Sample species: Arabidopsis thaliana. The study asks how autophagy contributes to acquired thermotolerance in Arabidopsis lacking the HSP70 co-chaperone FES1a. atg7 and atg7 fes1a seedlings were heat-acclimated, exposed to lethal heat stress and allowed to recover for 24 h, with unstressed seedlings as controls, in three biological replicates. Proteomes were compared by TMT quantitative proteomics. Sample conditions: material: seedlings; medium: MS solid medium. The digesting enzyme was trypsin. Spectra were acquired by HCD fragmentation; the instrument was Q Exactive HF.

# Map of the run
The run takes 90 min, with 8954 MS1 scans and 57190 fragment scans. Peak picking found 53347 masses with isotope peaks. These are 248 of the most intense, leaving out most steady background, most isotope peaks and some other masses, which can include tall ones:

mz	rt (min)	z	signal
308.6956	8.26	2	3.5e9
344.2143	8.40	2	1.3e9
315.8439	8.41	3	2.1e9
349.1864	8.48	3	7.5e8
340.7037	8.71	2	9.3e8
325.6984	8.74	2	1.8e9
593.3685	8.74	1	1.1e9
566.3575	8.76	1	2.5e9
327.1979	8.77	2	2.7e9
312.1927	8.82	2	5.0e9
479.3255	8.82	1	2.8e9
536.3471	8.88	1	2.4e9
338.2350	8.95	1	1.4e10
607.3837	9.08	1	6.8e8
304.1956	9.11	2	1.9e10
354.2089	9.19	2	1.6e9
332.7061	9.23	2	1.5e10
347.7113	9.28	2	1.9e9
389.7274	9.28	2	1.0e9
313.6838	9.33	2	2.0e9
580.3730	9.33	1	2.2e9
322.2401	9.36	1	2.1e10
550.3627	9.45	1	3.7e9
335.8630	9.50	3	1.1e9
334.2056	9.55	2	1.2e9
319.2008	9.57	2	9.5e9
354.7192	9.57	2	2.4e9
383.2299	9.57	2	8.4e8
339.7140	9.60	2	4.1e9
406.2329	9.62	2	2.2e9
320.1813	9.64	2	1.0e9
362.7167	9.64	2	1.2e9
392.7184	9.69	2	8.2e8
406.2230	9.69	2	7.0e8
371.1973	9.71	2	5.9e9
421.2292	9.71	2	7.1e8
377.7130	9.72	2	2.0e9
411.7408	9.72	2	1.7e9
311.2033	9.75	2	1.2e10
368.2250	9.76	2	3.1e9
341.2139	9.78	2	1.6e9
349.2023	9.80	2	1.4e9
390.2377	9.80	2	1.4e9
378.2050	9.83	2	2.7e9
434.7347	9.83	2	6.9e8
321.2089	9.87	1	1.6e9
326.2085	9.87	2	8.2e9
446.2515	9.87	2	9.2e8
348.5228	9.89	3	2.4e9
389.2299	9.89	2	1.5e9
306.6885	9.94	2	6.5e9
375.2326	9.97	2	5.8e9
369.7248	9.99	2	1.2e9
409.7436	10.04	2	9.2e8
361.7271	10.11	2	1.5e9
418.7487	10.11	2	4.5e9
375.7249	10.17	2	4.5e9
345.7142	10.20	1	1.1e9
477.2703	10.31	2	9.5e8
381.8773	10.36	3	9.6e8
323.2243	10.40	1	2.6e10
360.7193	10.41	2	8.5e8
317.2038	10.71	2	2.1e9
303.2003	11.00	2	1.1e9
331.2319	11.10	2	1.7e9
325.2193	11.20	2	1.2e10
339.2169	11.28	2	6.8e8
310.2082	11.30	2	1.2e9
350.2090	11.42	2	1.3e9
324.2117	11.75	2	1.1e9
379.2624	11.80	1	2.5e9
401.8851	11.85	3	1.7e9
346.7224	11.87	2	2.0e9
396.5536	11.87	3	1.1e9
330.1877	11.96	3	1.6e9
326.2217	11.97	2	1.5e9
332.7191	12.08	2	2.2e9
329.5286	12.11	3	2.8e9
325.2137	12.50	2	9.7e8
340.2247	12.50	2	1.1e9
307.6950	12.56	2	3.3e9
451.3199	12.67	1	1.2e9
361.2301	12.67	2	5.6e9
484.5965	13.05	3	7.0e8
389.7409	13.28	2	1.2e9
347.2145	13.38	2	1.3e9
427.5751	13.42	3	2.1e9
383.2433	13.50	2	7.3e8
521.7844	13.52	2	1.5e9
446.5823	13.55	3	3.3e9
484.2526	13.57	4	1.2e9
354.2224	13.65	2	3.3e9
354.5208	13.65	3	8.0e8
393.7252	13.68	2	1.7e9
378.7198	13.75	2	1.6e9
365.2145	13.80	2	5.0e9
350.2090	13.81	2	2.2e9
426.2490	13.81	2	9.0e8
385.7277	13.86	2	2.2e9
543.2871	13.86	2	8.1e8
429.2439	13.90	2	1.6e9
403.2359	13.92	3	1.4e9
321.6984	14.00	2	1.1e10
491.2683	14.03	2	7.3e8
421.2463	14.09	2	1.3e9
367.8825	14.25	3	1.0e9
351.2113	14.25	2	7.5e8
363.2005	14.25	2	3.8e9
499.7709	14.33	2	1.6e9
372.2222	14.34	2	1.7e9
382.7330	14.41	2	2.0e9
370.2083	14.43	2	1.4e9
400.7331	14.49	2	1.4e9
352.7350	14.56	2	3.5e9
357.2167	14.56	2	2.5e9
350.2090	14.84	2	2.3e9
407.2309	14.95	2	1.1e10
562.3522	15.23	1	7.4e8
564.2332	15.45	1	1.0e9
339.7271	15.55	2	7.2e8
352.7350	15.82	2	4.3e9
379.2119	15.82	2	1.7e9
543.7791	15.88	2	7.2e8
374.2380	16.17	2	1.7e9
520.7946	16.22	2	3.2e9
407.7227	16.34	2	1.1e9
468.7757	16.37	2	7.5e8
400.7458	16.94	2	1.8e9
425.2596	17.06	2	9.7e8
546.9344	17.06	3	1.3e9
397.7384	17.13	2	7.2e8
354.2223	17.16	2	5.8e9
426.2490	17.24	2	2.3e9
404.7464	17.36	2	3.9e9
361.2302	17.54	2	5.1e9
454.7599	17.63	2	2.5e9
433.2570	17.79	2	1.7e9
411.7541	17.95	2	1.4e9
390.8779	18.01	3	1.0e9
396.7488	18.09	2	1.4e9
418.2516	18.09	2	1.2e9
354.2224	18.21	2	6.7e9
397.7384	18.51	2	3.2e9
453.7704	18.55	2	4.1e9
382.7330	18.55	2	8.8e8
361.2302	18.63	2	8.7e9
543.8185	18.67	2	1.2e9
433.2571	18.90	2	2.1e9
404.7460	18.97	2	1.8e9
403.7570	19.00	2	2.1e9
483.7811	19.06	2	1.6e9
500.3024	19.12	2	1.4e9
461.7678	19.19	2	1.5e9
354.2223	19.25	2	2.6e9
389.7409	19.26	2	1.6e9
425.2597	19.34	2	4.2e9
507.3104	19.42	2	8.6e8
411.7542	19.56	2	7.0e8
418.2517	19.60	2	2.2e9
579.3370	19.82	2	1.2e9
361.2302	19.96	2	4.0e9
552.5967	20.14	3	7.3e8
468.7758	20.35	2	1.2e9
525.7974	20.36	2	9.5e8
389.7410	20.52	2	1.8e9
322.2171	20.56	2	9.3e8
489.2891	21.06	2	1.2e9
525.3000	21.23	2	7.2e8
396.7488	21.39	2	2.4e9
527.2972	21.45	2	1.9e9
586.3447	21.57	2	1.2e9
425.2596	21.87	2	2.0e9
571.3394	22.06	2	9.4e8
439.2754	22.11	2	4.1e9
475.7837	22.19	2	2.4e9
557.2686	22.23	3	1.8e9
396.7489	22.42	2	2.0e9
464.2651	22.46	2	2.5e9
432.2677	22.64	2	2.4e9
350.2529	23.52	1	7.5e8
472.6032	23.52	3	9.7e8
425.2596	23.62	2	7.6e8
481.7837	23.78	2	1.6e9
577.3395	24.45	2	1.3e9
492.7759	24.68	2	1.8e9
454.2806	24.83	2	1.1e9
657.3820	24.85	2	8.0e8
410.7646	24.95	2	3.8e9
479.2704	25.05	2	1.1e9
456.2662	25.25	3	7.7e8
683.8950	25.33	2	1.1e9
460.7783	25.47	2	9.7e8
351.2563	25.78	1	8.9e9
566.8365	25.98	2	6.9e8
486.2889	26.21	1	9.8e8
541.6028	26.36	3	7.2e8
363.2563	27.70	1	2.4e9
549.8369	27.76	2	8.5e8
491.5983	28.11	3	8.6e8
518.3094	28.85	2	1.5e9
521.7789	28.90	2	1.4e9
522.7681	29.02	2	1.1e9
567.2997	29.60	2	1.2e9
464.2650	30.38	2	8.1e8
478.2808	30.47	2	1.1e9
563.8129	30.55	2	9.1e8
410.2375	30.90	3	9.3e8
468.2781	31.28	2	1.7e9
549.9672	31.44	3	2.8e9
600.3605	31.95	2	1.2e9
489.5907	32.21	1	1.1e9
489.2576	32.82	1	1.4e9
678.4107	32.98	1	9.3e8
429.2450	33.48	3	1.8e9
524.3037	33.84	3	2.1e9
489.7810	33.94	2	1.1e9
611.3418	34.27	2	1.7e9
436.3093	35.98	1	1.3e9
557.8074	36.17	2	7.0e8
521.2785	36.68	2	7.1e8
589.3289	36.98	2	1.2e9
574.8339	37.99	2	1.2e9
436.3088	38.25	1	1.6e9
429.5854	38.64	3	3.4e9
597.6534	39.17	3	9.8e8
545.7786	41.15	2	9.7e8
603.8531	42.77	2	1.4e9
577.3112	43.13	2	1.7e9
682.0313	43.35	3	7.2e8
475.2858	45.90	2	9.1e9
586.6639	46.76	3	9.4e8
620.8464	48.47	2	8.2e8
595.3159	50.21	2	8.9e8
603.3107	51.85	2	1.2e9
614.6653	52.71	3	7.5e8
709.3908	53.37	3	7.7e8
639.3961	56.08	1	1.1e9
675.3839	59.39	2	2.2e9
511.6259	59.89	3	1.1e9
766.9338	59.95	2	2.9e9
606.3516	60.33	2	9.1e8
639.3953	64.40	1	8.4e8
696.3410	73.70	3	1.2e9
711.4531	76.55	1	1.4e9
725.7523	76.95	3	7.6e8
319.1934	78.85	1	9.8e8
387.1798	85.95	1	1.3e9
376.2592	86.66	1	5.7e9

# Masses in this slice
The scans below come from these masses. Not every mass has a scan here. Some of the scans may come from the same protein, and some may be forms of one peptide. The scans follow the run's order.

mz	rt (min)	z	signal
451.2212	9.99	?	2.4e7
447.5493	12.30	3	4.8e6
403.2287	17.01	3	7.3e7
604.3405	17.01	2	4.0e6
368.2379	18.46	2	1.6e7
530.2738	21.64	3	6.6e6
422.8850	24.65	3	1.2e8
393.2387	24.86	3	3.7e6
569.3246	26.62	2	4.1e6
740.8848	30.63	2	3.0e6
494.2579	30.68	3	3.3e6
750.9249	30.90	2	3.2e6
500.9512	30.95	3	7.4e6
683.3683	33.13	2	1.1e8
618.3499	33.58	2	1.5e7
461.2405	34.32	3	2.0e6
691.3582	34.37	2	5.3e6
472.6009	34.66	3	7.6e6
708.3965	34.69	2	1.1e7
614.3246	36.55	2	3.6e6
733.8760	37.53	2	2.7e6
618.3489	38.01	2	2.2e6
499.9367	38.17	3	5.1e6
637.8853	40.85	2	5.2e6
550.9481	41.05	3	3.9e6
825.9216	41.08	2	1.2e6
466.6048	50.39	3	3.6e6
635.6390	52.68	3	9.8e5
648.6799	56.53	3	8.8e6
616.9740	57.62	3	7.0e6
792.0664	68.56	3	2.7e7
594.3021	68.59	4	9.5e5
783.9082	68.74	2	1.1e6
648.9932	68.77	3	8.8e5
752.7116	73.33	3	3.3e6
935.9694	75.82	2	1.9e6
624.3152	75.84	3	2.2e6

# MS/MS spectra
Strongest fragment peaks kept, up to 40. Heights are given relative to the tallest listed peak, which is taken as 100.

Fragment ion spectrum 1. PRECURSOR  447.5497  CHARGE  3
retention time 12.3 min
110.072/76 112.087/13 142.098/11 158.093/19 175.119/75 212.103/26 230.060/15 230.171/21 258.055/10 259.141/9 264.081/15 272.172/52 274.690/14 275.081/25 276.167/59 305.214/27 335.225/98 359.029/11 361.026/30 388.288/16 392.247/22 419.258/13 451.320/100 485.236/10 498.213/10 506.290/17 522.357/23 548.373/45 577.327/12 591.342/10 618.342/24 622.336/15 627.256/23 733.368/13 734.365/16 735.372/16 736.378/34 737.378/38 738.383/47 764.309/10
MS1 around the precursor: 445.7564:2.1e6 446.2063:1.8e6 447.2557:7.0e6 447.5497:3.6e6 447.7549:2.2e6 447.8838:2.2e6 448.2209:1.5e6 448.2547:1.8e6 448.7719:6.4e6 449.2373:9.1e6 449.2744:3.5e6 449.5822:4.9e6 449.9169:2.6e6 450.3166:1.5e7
Sequence: [+304.2071]-NSAHEC[+57.0215]YR
Assignment confidence: 99%
From: Uncharacterized protein (C24_LOCUS13173, A0A5S9XDM0)
Labelled peaks: 110.07 H immonium | 112.09 R-NH3 immonium | 158.09 y1-NH3 | 175.12 y1 | 305.21 whole tag | 419.26 b1 | 498.21 y3 | 506.29 b2 | 577.33 b3 | 627.26 y4 | 764.31 y5

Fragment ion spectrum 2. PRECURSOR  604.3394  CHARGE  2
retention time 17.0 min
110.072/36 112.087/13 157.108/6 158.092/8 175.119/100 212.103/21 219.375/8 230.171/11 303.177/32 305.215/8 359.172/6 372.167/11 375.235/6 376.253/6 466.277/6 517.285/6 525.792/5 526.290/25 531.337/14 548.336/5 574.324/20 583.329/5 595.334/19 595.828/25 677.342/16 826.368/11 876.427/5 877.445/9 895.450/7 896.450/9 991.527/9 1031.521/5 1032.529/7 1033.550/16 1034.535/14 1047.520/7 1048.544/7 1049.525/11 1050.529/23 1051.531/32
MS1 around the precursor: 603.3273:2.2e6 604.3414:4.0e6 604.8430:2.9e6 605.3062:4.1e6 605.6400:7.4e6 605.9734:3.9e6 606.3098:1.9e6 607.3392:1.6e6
Sequence: [+304.2071]-AGEDSLRR
Assignment confidence: 95%
From: Protein HIGH CHLOROPHYLL FLUORESCENCE PHENOTYPE 173, chloroplastic (HCF173, Q8W4D6)
Labelled peaks: 112.09 R-NH3 immonium | 157.11 y1-H2O | 158.09 y1-NH3 | 175.12 y1 | 305.22 whole tag | 376.25 b1 | 517.29 b7++ | 531.34 y4 | 595.33 precursor-H2O++ | 595.83 precursor-NH3++ | 677.34 b4

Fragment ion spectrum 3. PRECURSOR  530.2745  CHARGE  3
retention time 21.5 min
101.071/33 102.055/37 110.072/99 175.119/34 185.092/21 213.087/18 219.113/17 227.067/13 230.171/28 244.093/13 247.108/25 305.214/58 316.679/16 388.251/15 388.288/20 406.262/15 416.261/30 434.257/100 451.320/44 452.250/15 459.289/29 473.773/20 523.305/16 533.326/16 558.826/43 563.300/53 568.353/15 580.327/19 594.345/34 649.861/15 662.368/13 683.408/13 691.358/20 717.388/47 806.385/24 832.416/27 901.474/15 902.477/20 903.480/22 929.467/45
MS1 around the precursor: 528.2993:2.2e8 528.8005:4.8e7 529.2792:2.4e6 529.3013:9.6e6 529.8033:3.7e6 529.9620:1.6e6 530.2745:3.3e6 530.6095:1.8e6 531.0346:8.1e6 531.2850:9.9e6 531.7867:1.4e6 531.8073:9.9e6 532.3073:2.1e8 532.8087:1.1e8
Sequence: [+304.2071]-M[+15.9949]AHPDGELATAR
Assignment confidence: 90%
From: Glycolate oxidase 3 (GLO5, O49506)
Labelled peaks: 102.06 E immonium | 110.07 H immonium | 175.12 y1 | 305.21 whole tag | 452.25 b1 | 459.29 b2-CH4SO | 717.39 y7 | 832.42 y8 | 929.47 y9

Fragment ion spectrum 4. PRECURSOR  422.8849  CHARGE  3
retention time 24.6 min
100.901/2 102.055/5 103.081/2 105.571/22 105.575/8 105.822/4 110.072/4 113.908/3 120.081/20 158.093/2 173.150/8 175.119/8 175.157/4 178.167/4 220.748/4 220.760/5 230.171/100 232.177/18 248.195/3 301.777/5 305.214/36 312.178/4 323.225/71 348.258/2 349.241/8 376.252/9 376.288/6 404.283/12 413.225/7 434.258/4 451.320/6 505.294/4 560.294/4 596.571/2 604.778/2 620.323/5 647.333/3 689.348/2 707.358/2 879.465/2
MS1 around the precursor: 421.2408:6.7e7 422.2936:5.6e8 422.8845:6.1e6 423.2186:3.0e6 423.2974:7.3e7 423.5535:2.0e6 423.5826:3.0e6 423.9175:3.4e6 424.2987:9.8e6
Sequence: [+304.2071]-AEDSFTHR
Assignment confidence: 99%
From: Aspartate--tRNA ligase 1, cytoplasmic (At4g26870, Q8H104) (or a close relative)
Labelled peaks: 102.06 E immonium | 110.07 H immonium | 120.08 F immonium | 158.09 y1-NH3 | 175.12 y1 | 305.21 whole tag | 312.18 y2 | 348.26 a1 | 376.25 b1 | 413.23 y3 | 505.29 b2 | 560.29 y4 | 620.32 b3 | 647.33 y5 | 689.35 b4-H2O | 707.36 b4

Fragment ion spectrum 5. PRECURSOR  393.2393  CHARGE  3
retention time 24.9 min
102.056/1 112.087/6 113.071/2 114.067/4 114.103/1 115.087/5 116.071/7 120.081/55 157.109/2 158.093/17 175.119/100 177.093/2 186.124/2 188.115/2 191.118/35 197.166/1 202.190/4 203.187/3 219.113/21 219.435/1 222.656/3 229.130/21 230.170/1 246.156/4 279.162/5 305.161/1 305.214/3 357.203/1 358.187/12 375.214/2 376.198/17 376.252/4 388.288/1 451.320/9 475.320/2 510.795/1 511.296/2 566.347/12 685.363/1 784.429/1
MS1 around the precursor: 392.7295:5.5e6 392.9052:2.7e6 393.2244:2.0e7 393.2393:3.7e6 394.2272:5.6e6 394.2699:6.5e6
Sequence: [+304.2071]-AVEEIRR picked at isotope +1
Assignment confidence: 90%
From: AP-3 complex subunit delta (DELTA-ADR, Q9C744)
Labelled peaks: 102.06 E immonium | 112.09 R-NH3 immonium | 157.11 y1-H2O | 158.09 y1-NH3 | 175.12 y1 | 222.66 y3++ | 305.21 whole tag | 376.25 b1 | 475.32 b2 | 685.36 y5-NH3 | 784.43 y6-NH3

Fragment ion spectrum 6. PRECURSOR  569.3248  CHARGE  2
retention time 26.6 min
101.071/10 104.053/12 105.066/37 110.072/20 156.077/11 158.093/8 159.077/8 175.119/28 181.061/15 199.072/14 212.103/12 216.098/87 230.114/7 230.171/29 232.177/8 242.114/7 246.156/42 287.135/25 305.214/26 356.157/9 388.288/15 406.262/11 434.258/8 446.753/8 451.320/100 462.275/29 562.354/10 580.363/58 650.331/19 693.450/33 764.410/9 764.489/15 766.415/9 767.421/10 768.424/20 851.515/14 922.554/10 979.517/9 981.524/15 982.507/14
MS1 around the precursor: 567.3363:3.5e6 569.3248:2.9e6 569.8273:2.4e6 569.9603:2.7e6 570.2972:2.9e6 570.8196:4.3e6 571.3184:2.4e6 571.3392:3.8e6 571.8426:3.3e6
Sequence: SQASALEK[+304.2071]
Assignment confidence: 99%
From: Malate dehydrogenase 2, cytoplasmic (MDH2, P57106)
Labelled peaks: 101.07 Q immonium | 159.08 int. AS | 199.07 b2-NH3 | 212.10 int. ASA-H2O | 216.10 b2 | 230.11 int. ASA | 287.14 b3 | 305.21 whole tag | 356.16 b4-H2O | 451.32 y1 | 562.35 y2-H2O | 580.36 y2 | 693.45 y3 | 764.49 y4 | 851.52 y5 | 922.55 y6

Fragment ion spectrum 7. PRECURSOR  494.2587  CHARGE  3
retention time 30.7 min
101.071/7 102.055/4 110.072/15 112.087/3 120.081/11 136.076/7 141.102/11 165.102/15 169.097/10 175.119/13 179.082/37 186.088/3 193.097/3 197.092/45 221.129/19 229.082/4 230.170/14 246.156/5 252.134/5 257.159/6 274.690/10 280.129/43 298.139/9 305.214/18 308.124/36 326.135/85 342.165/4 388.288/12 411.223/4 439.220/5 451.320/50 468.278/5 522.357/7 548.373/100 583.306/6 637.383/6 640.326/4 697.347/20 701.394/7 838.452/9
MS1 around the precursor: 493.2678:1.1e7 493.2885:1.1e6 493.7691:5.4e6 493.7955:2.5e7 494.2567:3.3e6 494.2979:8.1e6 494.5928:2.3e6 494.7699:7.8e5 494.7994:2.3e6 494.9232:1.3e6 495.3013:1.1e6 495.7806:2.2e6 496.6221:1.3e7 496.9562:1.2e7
Sequence: [+304.2071]-YDGGM[+15.9949]DAK[+304.2071]
Assignment confidence: 99%
From: Protein HIGH CHLOROPHYLL FLUORESCENCE PHENOTYPE 173, chloroplastic (HCF173, Q8W4D6)
Labelled peaks: 136.08 Y immonium | 305.21 whole tag | 451.32 y1 | 468.28 b1 | 522.36 y2 | 583.31 b2 | 637.38 y3 | 640.33 b3 | 697.35 b4

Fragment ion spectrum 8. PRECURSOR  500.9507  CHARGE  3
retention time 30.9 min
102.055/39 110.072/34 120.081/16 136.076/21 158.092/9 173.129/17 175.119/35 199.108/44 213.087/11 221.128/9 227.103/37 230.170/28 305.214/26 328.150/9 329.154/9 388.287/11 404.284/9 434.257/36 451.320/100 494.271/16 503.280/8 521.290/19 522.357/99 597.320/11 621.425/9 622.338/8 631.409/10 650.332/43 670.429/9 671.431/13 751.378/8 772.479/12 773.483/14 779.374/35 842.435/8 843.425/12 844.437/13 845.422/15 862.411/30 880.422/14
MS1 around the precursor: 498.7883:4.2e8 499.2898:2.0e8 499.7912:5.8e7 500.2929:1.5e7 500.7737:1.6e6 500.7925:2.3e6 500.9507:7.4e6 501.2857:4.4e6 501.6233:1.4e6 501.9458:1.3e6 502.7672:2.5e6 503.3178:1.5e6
Sequence: [+304.2071]-ESEETVAK[+304.2071]
Assignment confidence: 99%
From: Protein HIGH CHLOROPHYLL FLUORESCENCE PHENOTYPE 173, chloroplastic (HCF173, Q8W4D6)
Labelled peaks: 102.06 E immonium | 305.21 whole tag | 434.26 b1 | 451.32 y1 | 503.28 b2-H2O | 521.29 b2 | 522.36 y2 | 621.43 y3 | 622.34 a3 | 650.33 b3 | 751.38 a4 | 779.37 b4 | 862.41 b5-H2O | 880.42 b5

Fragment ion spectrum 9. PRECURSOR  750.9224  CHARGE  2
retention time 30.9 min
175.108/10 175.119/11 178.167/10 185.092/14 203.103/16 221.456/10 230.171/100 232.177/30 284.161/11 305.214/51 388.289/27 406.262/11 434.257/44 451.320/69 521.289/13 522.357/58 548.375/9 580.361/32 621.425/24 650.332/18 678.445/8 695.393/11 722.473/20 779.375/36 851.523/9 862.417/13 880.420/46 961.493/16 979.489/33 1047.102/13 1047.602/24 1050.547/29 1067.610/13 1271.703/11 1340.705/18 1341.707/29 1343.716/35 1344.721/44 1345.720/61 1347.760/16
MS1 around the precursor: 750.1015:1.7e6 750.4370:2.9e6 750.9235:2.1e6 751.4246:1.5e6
Same neutral mass as scan 8, in a different charge state and at about the same time. Shared peaks include that scan's b1, b2, b3, b4, b5, y1, y2 and y3.
Sequence: [+304.2071]-ESEETVAK[+304.2071]
Assignment confidence: 99%
From: Protein HIGH CHLOROPHYLL FLUORESCENCE PHENOTYPE 173, chloroplastic (HCF173, Q8W4D6)
Labelled peaks: 305.21 whole tag | 406.26 a1 | 434.26 b1 | 451.32 y1 | 521.29 b2 | 522.36 y2 | 621.43 y3 | 650.33 b3 | 722.47 y4 | 779.38 b4 | 851.52 y5 | 862.42 b5-H2O | 880.42 b5 | 979.49 b6

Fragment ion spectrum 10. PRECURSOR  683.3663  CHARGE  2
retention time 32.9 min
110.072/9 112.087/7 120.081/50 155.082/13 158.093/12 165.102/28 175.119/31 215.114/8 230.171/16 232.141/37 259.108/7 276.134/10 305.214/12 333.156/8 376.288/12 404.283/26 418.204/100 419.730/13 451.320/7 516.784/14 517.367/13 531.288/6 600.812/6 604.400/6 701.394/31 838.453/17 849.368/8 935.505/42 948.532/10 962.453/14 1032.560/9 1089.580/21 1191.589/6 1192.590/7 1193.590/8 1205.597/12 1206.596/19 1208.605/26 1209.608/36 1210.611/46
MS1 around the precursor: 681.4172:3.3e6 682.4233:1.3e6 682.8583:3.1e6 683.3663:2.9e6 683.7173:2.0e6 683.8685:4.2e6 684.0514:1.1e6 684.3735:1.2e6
Sequence: [+304.2071]-VLSQTDGEGR
Assignment confidence: 99%
From: 1-aminocyclopropane-1-carboxylate oxidase 4 (ACO4, Q06588)
Labelled peaks: 112.09 R-NH3 immonium | 158.09 y1-NH3 | 175.12 y1 | 215.11 y2-NH3 | 232.14 y2 | 305.21 whole tag | 376.29 a1 | 404.28 b1 | 418.20 y4 | 517.37 b2 | 604.40 b3 | 849.37 y8 | 948.53 b6 | 962.45 y9

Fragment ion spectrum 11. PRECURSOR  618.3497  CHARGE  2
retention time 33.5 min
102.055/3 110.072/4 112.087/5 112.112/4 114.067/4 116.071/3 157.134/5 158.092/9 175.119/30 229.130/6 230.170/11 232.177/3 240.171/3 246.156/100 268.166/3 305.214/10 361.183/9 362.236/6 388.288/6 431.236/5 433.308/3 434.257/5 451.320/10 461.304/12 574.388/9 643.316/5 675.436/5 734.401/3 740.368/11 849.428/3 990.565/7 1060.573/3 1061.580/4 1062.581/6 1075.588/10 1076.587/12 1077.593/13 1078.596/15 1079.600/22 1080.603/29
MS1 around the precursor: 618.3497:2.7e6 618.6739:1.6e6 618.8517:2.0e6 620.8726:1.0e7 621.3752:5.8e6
Sequence: [+304.2071]-GVITAEDAR
Assignment confidence: 99%
From: Glycolate oxidase 3 (GLO5, O49506)
Labelled peaks: 102.06 E immonium | 112.09 R-NH3 immonium | 158.09 y1-NH3 | 175.12 y1 | 229.13 y2-NH3 | 246.16 y2 | 305.21 whole tag | 361.18 y3 | 362.24 b1 | 433.31 a2 | 461.30 b2 | 574.39 b3 | 675.44 b4 | 1061.58 b8

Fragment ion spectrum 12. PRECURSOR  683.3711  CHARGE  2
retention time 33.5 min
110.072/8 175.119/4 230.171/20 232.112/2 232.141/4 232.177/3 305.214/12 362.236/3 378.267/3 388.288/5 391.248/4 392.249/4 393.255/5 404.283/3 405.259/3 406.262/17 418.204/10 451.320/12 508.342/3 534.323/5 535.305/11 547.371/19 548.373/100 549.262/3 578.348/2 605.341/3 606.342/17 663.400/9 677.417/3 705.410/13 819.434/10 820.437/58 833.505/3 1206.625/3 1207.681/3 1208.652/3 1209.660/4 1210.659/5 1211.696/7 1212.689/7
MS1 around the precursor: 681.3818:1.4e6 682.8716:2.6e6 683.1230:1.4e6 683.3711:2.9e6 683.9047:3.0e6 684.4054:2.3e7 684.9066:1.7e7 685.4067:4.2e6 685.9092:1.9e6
Same precursor as scan 10. Recurring here: that scan's b1, y1, y2 and y4.
Sequence: [+304.2071]-VLSQTDGEGR
Assignment confidence: 90%
From: 1-aminocyclopropane-1-carboxylate oxidase 4 (ACO4, Q06588)
Labelled peaks: 175.12 y1 | 232.14 y2 | 305.21 whole tag | 404.28 b1 | 418.20 y4 | 833.51 b5

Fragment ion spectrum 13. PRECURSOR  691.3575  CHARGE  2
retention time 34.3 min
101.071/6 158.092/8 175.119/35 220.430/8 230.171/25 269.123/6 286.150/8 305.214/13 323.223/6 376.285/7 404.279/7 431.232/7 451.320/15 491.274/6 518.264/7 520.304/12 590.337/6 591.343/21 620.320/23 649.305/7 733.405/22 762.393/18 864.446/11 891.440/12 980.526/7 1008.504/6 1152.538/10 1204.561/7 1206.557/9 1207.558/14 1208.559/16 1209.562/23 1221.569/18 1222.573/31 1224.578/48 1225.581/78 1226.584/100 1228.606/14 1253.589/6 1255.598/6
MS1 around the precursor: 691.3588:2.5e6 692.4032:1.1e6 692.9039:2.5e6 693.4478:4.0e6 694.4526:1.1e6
Sequence: [+304.2071]-GEEIMSGAQR
Assignment confidence: 99%
From: Aspartate--tRNA ligase 1, cytoplasmic (At4g26870, Q8H104)
Labelled peaks: 101.07 Q immonium | 158.09 y1-NH3 | 175.12 y1 | 286.15 y2-NH3 | 305.21 whole tag | 431.23 y4 | 491.27 b2 | 518.26 y5 | 620.32 b3 | 649.31 y6 | 733.41 b4 | 762.39 y7 | 864.45 b5 | 891.44 y8 | 1008.50 b7

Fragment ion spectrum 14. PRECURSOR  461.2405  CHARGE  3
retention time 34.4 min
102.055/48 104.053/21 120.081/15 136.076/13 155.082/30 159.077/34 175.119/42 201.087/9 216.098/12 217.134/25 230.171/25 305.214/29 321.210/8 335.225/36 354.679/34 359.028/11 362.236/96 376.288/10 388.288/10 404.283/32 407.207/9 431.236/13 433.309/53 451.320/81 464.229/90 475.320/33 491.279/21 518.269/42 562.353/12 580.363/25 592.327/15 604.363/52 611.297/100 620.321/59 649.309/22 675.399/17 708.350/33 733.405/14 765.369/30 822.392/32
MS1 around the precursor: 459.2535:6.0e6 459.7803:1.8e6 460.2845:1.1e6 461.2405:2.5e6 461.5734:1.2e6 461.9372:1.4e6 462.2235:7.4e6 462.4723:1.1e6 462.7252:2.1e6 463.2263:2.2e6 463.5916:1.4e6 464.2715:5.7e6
The same neutral mass as scan 13, in a different charge state and at about the same time. Shared peaks include that scan's b2, b3, b4, y1, y4, y5 and y6.
Sequence: [+304.2071]-GEEIMSGAQR
Assignment confidence: 99%
From: Aspartate--tRNA ligase 1, cytoplasmic (At4g26870, Q8H104)
Labelled peaks: 102.06 E immonium | 104.05 M immonium | 175.12 y1 | 216.10 int. SGA | 305.21 whole tag | 362.24 b1 | 431.24 y4 | 491.28 b2 | 518.27 y5 | 592.33 a3 | 620.32 b3 | 649.31 y6 | 733.41 b4

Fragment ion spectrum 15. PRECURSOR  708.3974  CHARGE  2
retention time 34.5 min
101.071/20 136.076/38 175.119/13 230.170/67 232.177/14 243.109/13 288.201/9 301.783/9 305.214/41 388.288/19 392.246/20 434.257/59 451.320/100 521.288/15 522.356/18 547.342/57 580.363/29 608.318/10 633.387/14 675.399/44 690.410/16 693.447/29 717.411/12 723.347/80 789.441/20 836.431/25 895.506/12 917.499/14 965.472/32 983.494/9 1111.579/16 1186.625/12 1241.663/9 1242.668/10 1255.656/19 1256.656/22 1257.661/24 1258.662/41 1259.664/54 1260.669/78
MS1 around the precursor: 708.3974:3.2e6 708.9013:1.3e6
Sequence: [+304.2071]-SESDIEK[+304.2071]
Assignment confidence: 99%
From: Aspartate--tRNA ligase 1, cytoplasmic (At4g26870, Q8H104)
Labelled peaks: 305.21 whole tag | 392.25 b1 | 451.32 y1 | 521.29 b2 | 580.36 y2 | 608.32 b3 | 693.45 y3 | 723.35 b4 | 836.43 b5 | 895.51 y5 | 965.47 b6

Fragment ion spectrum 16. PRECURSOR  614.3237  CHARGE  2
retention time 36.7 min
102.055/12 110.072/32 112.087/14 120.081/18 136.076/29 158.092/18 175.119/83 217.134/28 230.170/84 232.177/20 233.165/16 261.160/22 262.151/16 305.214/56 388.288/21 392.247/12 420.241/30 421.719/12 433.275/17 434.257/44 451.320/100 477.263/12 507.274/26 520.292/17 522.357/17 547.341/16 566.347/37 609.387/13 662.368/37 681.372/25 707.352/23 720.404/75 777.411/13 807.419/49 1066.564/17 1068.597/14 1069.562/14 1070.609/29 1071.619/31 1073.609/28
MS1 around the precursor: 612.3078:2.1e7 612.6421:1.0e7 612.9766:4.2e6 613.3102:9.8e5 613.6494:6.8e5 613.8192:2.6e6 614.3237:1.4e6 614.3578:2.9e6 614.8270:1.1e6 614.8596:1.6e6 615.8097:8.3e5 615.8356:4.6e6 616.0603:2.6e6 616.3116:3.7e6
Sequence: [+304.2071]-DGTEITMR picked at isotope +1
Assignment confidence: 95%
From: Uncharacterized protein (C24_LOCUS13173, A0A5S9XDM0)
Labelled peaks: 102.06 E immonium | 112.09 R-NH3 immonium | 158.09 y1-NH3 | 175.12 y1 | 305.21 whole tag | 392.25 a1 | 420.24 b1 | 477.26 b2 | 520.29 y4 | 707.35 b4

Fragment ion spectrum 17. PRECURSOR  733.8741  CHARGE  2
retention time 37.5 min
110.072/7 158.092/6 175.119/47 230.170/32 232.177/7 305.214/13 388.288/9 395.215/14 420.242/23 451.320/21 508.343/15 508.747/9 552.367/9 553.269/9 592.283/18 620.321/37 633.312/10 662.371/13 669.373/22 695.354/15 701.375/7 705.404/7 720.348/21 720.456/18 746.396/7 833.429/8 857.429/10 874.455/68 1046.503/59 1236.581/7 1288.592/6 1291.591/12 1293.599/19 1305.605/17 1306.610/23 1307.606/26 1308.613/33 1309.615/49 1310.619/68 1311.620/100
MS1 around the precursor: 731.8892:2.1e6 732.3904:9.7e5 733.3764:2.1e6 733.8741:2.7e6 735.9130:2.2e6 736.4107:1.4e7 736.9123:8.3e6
Sequence: [+304.2071]-DGDQLGGC[+57.0215]AIR picked at isotope +1
Assignment confidence: 99%
From: N-acyl-aliphatic-L-amino acid amidohydrolase (F20D10.340, Q9SZM2)
Labelled peaks: 158.09 y1-NH3 | 175.12 y1 | 305.21 whole tag | 420.24 b1 | 592.28 b3 | 633.31 y6 | 720.35 b4 | 746.40 y7 | 833.43 b5 | 857.43 y8-NH3 | 874.46 y8 | 1046.50 y10

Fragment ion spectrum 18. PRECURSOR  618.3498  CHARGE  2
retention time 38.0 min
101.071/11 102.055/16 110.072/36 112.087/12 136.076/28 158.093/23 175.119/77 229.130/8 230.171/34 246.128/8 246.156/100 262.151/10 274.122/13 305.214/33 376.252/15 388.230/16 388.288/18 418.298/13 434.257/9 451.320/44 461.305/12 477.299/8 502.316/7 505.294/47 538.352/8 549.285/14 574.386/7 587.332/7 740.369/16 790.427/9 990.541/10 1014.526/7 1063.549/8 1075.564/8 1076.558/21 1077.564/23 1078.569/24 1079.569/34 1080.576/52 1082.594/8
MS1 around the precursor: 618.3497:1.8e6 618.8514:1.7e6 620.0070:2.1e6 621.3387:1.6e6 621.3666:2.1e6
The same precursor as scan 11, but 5 min later. Shared peaks include scan 11's b2, b3, y1 and y2.
Sequence: [+304.2071]-GVITAEDAR
Assignment confidence: 95%
From: Glycolate oxidase 3 (GLO5, O49506)
Labelled peaks: 102.06 E immonium | 112.09 R-NH3 immonium | 158.09 y1-NH3 | 175.12 y1 | 229.13 y2-NH3 | 246.16 y2 | 305.21 whole tag | 461.31 b2 | 574.39 b3 | 990.54 b7

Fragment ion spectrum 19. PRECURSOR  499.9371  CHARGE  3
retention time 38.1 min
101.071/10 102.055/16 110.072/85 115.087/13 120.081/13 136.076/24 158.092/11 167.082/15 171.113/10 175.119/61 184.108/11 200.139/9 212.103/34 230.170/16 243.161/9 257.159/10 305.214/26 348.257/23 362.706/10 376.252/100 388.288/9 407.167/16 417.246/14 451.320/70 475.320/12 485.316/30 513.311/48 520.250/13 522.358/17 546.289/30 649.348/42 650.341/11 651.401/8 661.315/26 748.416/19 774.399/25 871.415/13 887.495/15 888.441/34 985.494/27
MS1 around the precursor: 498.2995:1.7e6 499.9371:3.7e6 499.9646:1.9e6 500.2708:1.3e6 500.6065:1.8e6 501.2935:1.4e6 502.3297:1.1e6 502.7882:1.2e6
Sequence: [+304.2071]-AHPNLDEIER
Assignment confidence: 99%
From: Root phototropism protein 2 (RPT2, Q682S0)
Labelled peaks: 102.06 E immonium | 110.07 H immonium | 158.09 y1-NH3 | 175.12 y1 | 184.11 int. PN-CO | 212.10 int. PN | 257.16 b2++ | 305.21 whole tag | 348.26 a1 | 362.71 b4++ | 376.25 b1 | 417.25 y3 | 485.32 a2 | 513.31 b2 | 546.29 y4 | 661.32 y5 | 774.40 y6 | 871.42 y7-NH3 | 888.44 y7 | 985.49 y8

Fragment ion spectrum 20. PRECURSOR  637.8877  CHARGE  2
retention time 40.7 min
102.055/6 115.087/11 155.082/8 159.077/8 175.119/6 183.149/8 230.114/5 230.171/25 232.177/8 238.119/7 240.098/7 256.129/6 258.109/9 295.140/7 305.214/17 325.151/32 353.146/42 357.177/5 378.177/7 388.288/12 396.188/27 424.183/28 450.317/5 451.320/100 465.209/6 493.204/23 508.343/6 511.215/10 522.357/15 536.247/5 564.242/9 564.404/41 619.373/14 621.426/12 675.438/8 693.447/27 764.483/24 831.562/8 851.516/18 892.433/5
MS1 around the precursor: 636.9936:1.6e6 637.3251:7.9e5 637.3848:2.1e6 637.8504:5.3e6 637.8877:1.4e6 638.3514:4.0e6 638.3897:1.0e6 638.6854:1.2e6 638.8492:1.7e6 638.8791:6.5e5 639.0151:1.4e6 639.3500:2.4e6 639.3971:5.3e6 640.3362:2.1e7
Sequence: QEVSPIVAK[+304.2071]
Assignment confidence: 99%
From: Transportin-1 (TRN1, Q8H0U4)
Labelled peaks: 102.06 E immonium | 230.11 a2 | 240.10 b2-H2O | 258.11 b2 | 305.21 whole tag | 357.18 b3 | 451.32 y1 | 522.36 y2 | 621.43 y3 | 831.56 y5

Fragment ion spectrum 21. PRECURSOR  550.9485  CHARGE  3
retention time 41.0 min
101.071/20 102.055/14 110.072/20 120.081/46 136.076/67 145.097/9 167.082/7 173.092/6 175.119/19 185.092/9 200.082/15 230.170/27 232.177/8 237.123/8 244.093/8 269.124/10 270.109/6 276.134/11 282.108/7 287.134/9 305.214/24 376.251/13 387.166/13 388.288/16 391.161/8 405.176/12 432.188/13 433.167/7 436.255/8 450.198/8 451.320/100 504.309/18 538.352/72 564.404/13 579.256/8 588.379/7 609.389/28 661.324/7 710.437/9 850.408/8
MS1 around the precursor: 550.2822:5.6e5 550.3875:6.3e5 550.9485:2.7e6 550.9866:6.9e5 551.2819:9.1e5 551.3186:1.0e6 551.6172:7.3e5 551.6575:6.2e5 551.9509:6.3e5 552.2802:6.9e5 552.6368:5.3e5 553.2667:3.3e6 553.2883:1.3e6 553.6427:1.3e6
Sequence: QGTYFQDTTASK[+304.2071]
Assignment confidence: 99%
From: Protein HIGH CHLOROPHYLL FLUORESCENCE PHENOTYPE 173, chloroplastic (HCF173, Q8W4D6)
Labelled peaks: 101.07 a1 | 120.08 F immonium | 136.08 Y immonium | 145.10 int. TA-CO | 173.09 int. TA | 244.09 int. QD | 269.12 b3-H2O | 270.11 b3-NH3 | 276.13 int. FQ | 287.13 b3 | 305.21 whole tag | 391.16 int. FQD | 432.19 b4-H2O | 433.17 b4-NH3 | 450.20 b4 | 451.32 y1 | 538.35 y2 | 579.26 b5-H2O | 609.39 y3 | 710.44 y4

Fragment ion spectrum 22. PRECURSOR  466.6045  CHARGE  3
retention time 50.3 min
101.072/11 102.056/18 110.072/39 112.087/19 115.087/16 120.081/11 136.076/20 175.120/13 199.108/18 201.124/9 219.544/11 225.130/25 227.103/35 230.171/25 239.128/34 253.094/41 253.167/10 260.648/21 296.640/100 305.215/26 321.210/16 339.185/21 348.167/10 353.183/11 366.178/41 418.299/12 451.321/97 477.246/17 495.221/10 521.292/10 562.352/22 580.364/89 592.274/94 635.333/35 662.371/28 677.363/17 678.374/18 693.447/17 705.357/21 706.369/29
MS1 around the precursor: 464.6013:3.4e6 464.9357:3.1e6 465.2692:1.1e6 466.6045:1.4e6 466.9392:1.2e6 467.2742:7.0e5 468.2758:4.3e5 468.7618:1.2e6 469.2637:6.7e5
Sequence: IHDPELLEK[+304.2071]
Assignment confidence: 99%
From: Aspartate--tRNA ligase 1, cytoplasmic (At4g26870, Q8H104)
Labelled peaks: 102.06 E immonium | 110.07 H immonium | 199.11 int. PE-CO | 227.10 int. PE | 253.09 int. HD | 296.64 b5++ | 305.22 whole tag | 348.17 b3-H2O | 353.18 b6++ | 366.18 b3 | 451.32 y1 | 562.35 y2-H2O | 580.36 y2 | 592.27 b5 | 677.36 a6 | 693.45 y3 | 705.36 b6

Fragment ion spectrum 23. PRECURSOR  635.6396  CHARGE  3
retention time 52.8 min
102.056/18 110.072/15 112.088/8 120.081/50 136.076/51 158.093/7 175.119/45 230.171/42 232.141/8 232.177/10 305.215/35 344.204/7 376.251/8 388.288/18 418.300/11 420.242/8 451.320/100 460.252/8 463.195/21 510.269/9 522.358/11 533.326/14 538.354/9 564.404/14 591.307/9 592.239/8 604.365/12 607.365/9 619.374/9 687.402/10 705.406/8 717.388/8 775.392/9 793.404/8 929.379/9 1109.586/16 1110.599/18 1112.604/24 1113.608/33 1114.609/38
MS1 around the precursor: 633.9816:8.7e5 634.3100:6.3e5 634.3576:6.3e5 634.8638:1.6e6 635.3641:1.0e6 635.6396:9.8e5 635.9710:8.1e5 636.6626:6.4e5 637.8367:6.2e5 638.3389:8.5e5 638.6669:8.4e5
Sequence: [+304.2071]-DIATAAESGC[+57.0215]DFSTR
Assignment confidence: 90%
From: Trehalase (TRE1, Q9SU50)
Labelled peaks: 102.06 E immonium | 112.09 R-NH3 immonium | 120.08 F immonium | 158.09 y1-NH3 | 175.12 y1 | 305.22 whole tag | 420.24 b1 | 510.27 y4 | 533.33 b2 | 592.24 y11-NH3++ | 604.37 b3 | 687.40 b4-H2O | 705.41 b4 | 929.38 y8

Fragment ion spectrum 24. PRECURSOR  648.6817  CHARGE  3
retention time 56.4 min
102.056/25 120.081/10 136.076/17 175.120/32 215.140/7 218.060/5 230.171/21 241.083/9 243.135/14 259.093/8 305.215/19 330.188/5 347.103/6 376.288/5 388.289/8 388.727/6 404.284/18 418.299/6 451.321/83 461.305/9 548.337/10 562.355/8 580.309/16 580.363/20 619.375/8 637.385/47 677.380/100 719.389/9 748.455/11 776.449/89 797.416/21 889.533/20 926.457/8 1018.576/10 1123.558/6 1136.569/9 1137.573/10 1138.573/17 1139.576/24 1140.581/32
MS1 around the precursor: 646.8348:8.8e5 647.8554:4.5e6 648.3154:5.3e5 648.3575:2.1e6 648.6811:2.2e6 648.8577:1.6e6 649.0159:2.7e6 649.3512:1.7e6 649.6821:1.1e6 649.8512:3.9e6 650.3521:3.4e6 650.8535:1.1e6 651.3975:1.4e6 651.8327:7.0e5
Sequence: [+304.2071]-VGSEVLEEC[+57.0215]GEK[+304.2071]
Assignment confidence: 99%
From: Aspartate--tRNA ligase 1, cytoplasmic (At4g26870, Q8H104)
Labelled peaks: 102.06 E immonium | 215.14 int. LE-CO | 218.06 int. C[+57.0215]G | 241.08 int. EE-H2O | 243.14 int. LE | 259.09 int. EE | 305.22 whole tag | 347.10 int. EC[+57.0215]G | 376.29 a1 | 404.28 b1 | 451.32 y1 | 461.31 b2 | 548.34 b3 | 562.36 y2-H2O | 580.36 y2 | 619.38 y3-H2O | 637.39 y3 | 677.38 b4 | 748.46 a5 | 776.45 b5 | 797.42 y4 | 889.53 b6 | 926.46 y5 | 1018.58 b7

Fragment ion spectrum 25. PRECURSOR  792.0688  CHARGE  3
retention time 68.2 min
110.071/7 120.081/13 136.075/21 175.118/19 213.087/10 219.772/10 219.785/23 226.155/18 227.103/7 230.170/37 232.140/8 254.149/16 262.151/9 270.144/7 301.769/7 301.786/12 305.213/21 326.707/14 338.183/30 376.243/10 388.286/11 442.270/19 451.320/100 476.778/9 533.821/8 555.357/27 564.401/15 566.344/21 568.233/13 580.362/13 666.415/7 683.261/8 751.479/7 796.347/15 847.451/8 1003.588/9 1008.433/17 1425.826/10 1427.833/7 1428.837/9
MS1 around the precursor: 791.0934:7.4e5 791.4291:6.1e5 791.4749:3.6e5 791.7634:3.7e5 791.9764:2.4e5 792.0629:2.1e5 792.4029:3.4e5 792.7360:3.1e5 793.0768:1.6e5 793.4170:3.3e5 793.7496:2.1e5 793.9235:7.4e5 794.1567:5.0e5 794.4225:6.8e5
Sequence: [+304.2071]-HLPVSNISDVPDLDDDYR
Assignment confidence: 99%
From: 1-aminocyclopropane-1-carboxylate oxidase 4 (ACO4, Q06588)
Labelled peaks: 110.07 H immonium | 136.08 Y immonium | 175.12 y1 | 305.21 whole tag | 326.71 b3++ | 338.18 y2 | 376.24 b4++ | 442.27 b1 | 476.78 b6++ | 555.36 b2 | 568.23 y4 | 683.26 y5 | 751.48 b4 | 796.35 y6 | 1008.43 y8

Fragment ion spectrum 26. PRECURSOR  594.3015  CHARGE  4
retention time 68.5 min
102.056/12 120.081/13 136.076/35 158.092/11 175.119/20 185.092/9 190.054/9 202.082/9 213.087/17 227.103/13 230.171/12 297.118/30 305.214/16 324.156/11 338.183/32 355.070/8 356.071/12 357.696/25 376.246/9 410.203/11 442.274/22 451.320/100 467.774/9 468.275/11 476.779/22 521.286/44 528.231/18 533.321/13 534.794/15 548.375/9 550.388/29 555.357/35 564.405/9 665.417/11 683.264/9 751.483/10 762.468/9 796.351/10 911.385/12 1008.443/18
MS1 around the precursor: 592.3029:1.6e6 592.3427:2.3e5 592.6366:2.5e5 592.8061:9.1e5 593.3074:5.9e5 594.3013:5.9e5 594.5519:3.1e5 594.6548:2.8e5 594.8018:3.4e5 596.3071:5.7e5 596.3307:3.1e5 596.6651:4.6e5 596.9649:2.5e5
The same neutral mass as scan 25, in a different charge state and at about the same time. Shared peaks include scan 25's b4, b4++, b6++, y1, y2, y5, y6 and y8.
Sequence: [+304.2071]-HLPVSNISDVPDLDDDYR
Assignment confidence: 99%
From: 1-aminocyclopropane-1-carboxylate oxidase 4 (ACO4, Q06588)
Labelled peaks: 136.08 Y immonium | 158.09 y1-NH3 | 175.12 y1 | 305.21 whole tag | 338.18 y2 | 376.25 b4++ | 442.27 b1 | 467.77 b6-H2O++ | 468.28 b6-NH3++ | 476.78 b6++ | 533.32 b7++ | 555.36 b2 | 683.26 y5 | 751.48 b4 | 796.35 y6 | 911.39 y7 | 1008.44 y8

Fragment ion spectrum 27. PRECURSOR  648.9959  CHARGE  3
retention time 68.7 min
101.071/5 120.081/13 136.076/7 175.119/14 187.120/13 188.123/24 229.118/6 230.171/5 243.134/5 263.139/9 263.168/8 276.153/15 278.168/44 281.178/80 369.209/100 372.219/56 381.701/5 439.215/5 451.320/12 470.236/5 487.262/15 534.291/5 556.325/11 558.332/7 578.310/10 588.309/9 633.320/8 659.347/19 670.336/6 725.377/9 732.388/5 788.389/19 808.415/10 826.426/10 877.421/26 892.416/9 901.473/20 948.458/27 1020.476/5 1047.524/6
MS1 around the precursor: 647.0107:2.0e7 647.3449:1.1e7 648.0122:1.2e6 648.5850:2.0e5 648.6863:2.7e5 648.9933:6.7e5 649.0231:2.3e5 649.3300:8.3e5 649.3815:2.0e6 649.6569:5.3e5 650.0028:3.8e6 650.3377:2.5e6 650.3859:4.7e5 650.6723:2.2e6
Sequence: [+304.2071]-ESGFTVQC[+57.0215]VVEETR
Assignment confidence: 90%
From: Aspartate--tRNA ligase 1, cytoplasmic (At4g26870, Q8H104)
Labelled peaks: 101.07 Q immonium | 120.08 F immonium | 175.12 y1 | 578.31 b3 | 633.32 y5 | 725.38 b4 | 732.39 y6 | 808.42 b5-H2O | 826.43 b5 | 892.42 y7 | 1020.48 y8

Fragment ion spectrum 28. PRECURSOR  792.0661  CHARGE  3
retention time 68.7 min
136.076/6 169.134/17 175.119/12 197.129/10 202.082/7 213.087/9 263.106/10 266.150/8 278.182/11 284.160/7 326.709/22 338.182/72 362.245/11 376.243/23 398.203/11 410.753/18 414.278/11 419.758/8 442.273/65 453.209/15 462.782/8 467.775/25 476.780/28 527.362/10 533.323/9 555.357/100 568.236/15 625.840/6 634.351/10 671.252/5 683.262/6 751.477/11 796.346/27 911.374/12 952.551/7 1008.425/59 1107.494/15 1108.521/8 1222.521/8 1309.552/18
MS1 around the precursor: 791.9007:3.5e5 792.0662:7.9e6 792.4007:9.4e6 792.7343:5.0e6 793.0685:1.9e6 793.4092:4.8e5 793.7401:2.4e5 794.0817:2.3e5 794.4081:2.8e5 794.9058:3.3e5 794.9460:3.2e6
The same neutral mass as scan 26, at another charge and at about the same time. Shared peaks include that scan's b6++, b7++, y1, y2, y5, y6, y7 and y8.
Sequence: [+304.2071]-HLPVSNISDVPDLDDDYR
Assignment confidence: 99%
From: 1-aminocyclopropane-1-carboxylate oxidase 4 (ACO4, Q06588)
Labelled peaks: 136.08 Y immonium | 169.13 int. PV-CO | 175.12 y1 | 197.13 int. PV | 202.08 int. SN | 213.09 int. PD | 266.15 int. PVS-H2O | 278.18 b2++ | 284.16 int. PVS | 326.71 b3++ | 338.18 y2 | 376.24 b4++ | 398.20 int. PVSN | 410.75 b5-H2O++ | 414.28 a1 | 419.76 b5++ | 442.27 b1 | 453.21 y3 | 467.78 b6-H2O++ | 476.78 b6++ | 527.36 a2 | 533.32 b7++ | 555.36 b2 | 568.24 y4 | 625.84 b9-NH3++ | 634.35 b9++ | 671.25 int. PDLDDD | 683.26 y5 | 751.48 b4 | 796.35 y6 | 911.37 y7 | 952.55 b6 | 1008.43 y8 | 1107.49 y9 | 1222.52 y10 | 1309.55 y11

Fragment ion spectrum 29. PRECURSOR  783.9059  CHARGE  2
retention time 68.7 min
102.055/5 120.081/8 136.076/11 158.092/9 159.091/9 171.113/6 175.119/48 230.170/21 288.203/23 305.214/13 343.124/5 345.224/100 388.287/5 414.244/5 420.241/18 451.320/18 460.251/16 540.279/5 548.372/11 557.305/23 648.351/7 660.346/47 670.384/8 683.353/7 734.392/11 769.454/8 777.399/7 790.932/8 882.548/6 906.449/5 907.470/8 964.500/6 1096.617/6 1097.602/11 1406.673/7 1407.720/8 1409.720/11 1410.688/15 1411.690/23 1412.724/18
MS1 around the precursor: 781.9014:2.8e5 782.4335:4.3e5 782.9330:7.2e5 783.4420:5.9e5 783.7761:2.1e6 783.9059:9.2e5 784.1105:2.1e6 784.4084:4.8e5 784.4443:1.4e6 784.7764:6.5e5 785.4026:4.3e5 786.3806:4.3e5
Sequence: [+304.2071]-SAESLDGWEIR
Assignment confidence: 90%
From: Protein HIGH CHLOROPHYLL FLUORESCENCE PHENOTYPE 173, chloroplastic (HCF173, Q8W4D6)
Labelled peaks: 102.06 E immonium | 158.09 y1-NH3 | 159.09 W immonium | 175.12 y1 | 288.20 y2 | 305.21 whole tag | 660.35 y5 | 907.47 b6 | 964.50 b7

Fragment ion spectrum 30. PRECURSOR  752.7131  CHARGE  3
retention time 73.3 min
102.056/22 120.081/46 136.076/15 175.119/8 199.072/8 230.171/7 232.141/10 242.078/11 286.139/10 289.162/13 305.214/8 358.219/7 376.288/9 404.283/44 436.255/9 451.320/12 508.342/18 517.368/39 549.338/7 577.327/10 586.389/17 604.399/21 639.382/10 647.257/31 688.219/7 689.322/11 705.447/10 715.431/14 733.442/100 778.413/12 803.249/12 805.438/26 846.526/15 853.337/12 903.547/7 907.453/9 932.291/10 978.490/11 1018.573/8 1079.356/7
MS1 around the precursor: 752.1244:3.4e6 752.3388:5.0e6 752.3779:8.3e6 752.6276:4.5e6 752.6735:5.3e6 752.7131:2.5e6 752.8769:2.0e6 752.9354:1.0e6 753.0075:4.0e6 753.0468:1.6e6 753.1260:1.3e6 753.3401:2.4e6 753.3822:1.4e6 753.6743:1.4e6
Sequence: [+304.2071]-GSQLDPSESTFLGLDDNR picked at isotope +1
Assignment confidence: 65%
From: Uncharacterized protein (C24_LOCUS13173, A0A5S9XDM0), if the peptide is right
Labelled peaks: 102.06 E immonium | 120.08 F immonium | 175.12 y1 | 289.16 y2 | 305.21 whole tag | 577.33 b3 | 689.32 y6 | 805.44 b5

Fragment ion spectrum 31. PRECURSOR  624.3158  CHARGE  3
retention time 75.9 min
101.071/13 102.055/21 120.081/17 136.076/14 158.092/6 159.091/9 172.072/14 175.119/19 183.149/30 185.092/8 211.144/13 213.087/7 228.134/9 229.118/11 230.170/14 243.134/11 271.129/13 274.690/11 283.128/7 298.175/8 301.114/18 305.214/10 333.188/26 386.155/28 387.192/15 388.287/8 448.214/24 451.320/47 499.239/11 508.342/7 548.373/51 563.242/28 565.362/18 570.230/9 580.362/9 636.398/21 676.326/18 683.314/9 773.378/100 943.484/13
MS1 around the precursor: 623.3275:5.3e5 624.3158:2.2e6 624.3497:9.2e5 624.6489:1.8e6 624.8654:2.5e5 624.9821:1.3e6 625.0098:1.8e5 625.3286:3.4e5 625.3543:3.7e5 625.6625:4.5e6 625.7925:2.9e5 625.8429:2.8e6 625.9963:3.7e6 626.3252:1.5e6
Sequence: NGEWTIVQGLPIDDASR
Assignment confidence: 99%
From: Malate dehydrogenase 2, cytoplasmic (MDH2, P57106)
Labelled peaks: 101.07 Q immonium | 102.06 E immonium | 158.09 y1-NH3 | 159.09 W immonium | 172.07 b2 | 175.12 y1 | 183.15 int. LP-CO | 211.14 int. LP | 228.13 int. VQ | 229.12 int. ID | 301.11 b3 | 333.19 y3 | 387.19 y7++ | 448.21 y4 | 563.24 y5 | 570.23 b5-H2O | 676.33 y6 | 683.31 b6-H2O | 773.38 y7 | 943.48 y9

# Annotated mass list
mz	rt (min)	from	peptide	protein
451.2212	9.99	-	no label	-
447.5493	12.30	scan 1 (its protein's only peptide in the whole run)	[+304.2071]-NSAHEC[+57.0215]YR	Uncharacterized protein (A0A5S9XDM0) (rests on one peptide)
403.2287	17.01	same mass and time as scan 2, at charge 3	[+304.2071]-AGEDSLRR	HCF173
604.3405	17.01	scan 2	[+304.2071]-AGEDSLRR	HCF173
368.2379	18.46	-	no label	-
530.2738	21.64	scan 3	[+304.2071]-M[+15.9949]AHPDGELATAR	GLO5
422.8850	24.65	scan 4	[+304.2071]-AEDSFTHR	At4g26870 (or a close relative)
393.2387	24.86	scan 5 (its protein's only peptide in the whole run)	[+304.2071]-AVEEIRR picked at isotope +1	DELTA-ADR (rests on one peptide)
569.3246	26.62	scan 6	SQASALEK[+304.2071]	MDH2
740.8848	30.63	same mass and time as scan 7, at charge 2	[+304.2071]-YDGGM[+15.9949]DAK[+304.2071]	HCF173
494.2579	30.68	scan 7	[+304.2071]-YDGGM[+15.9949]DAK[+304.2071]	HCF173
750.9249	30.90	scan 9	[+304.2071]-ESEETVAK[+304.2071]	HCF173
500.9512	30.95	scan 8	[+304.2071]-ESEETVAK[+304.2071]	HCF173
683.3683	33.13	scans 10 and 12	[+304.2071]-VLSQTDGEGR	ACO4
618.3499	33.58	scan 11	[+304.2071]-GVITAEDAR	GLO5
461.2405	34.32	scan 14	[+304.2071]-GEEIMSGAQR	At4g26870
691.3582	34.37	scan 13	[+304.2071]-GEEIMSGAQR	At4g26870
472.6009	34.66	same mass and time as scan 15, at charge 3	[+304.2071]-SESDIEK[+304.2071]	At4g26870
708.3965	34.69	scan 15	[+304.2071]-SESDIEK[+304.2071]	At4g26870
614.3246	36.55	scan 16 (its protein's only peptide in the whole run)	[+304.2071]-DGTEITMR picked at isotope +1	Uncharacterized protein (A0A5S9XDM0) (rests on one peptide)
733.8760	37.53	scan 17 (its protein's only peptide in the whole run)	[+304.2071]-DGDQLGGC[+57.0215]AIR picked at isotope +1	F20D10.340 (rests on one peptide)
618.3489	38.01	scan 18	[+304.2071]-GVITAEDAR	GLO5
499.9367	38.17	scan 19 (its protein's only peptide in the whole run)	[+304.2071]-AHPNLDEIER	RPT2 (rests on one peptide)
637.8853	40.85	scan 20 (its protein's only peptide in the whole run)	QEVSPIVAK[+304.2071]	TRN1 (rests on one peptide)
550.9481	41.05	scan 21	QGTYFQDTTASK[+304.2071]	HCF173
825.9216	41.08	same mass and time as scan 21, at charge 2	QGTYFQDTTASK[+304.2071]	HCF173
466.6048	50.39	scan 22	IHDPELLEK[+304.2071]	At4g26870
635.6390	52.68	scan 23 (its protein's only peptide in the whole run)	[+304.2071]-DIATAAESGC[+57.0215]DFSTR	TRE1 (rests on one peptide)
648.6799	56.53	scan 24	[+304.2071]-VGSEVLEEC[+57.0215]GEK[+304.2071]	At4g26870
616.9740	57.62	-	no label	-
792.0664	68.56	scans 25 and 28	[+304.2071]-HLPVSNISDVPDLDDDYR	ACO4
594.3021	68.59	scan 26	[+304.2071]-HLPVSNISDVPDLDDDYR	ACO4
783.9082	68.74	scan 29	[+304.2071]-SAESLDGWEIR	HCF173
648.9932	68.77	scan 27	[+304.2071]-ESGFTVQC[+57.0215]VVEETR	At4g26870
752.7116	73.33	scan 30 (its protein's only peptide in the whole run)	[+304.2071]-GSQLDPSESTFLGLDDNR picked at isotope +1 (uncertain)	Uncharacterized protein (A0A5S9XDM0), if the peptide is right (rests on one peptide)
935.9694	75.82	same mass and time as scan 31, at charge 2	NGEWTIVQGLPIDDASR	MDH2
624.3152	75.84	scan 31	NGEWTIVQGLPIDDASR	MDH2

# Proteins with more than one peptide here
- Scans 1 and 16: 2 peptides of Uncharacterized protein (C24_LOCUS13173, A0A5S9XDM0). These scans cover residues 369-376 and 582-589 of its 649 residues. Scan 30 may belong here too.
- Scans 2, 7, 8, 9, 21 and 29: 5 peptides of Protein HIGH CHLOROPHYLL FLUORESCENCE PHENOTYPE 173, chloroplastic (HCF173, Q8W4D6). These scans cover residues 74-81, 287-317 and 493-500 of its 598 residues.
- Scans 3, 11 and 18: 2 peptides of Glycolate oxidase 3 (GLO5, O49506). These scans cover residues 83-94 and 231-239 of its 368 residues.
- Scans 4, 13, 14, 15, 22, 24 and 27: 6 peptides of Aspartate--tRNA ligase 1, cytoplasmic (At4g26870, Q8H104). These scans cover residues 2-13, 110-123, 188-194, 305-312 and 453-471 of its 532 residues. 1 of the peptides could also come from a close relative.
- Scans 6 and 31: 2 peptides of Malate dehydrogenase 2, cytoplasmic (MDH2, P57106). These scans cover residues 112-119 and 294-310 of its 332 residues.
- Scans 10, 12, 25, 26 and 28: 2 peptides of 1-aminocyclopropane-1-carboxylate oxidase 4 (ACO4, Q06588). These scans cover residues 94-111 and 236-245 of its 323 residues.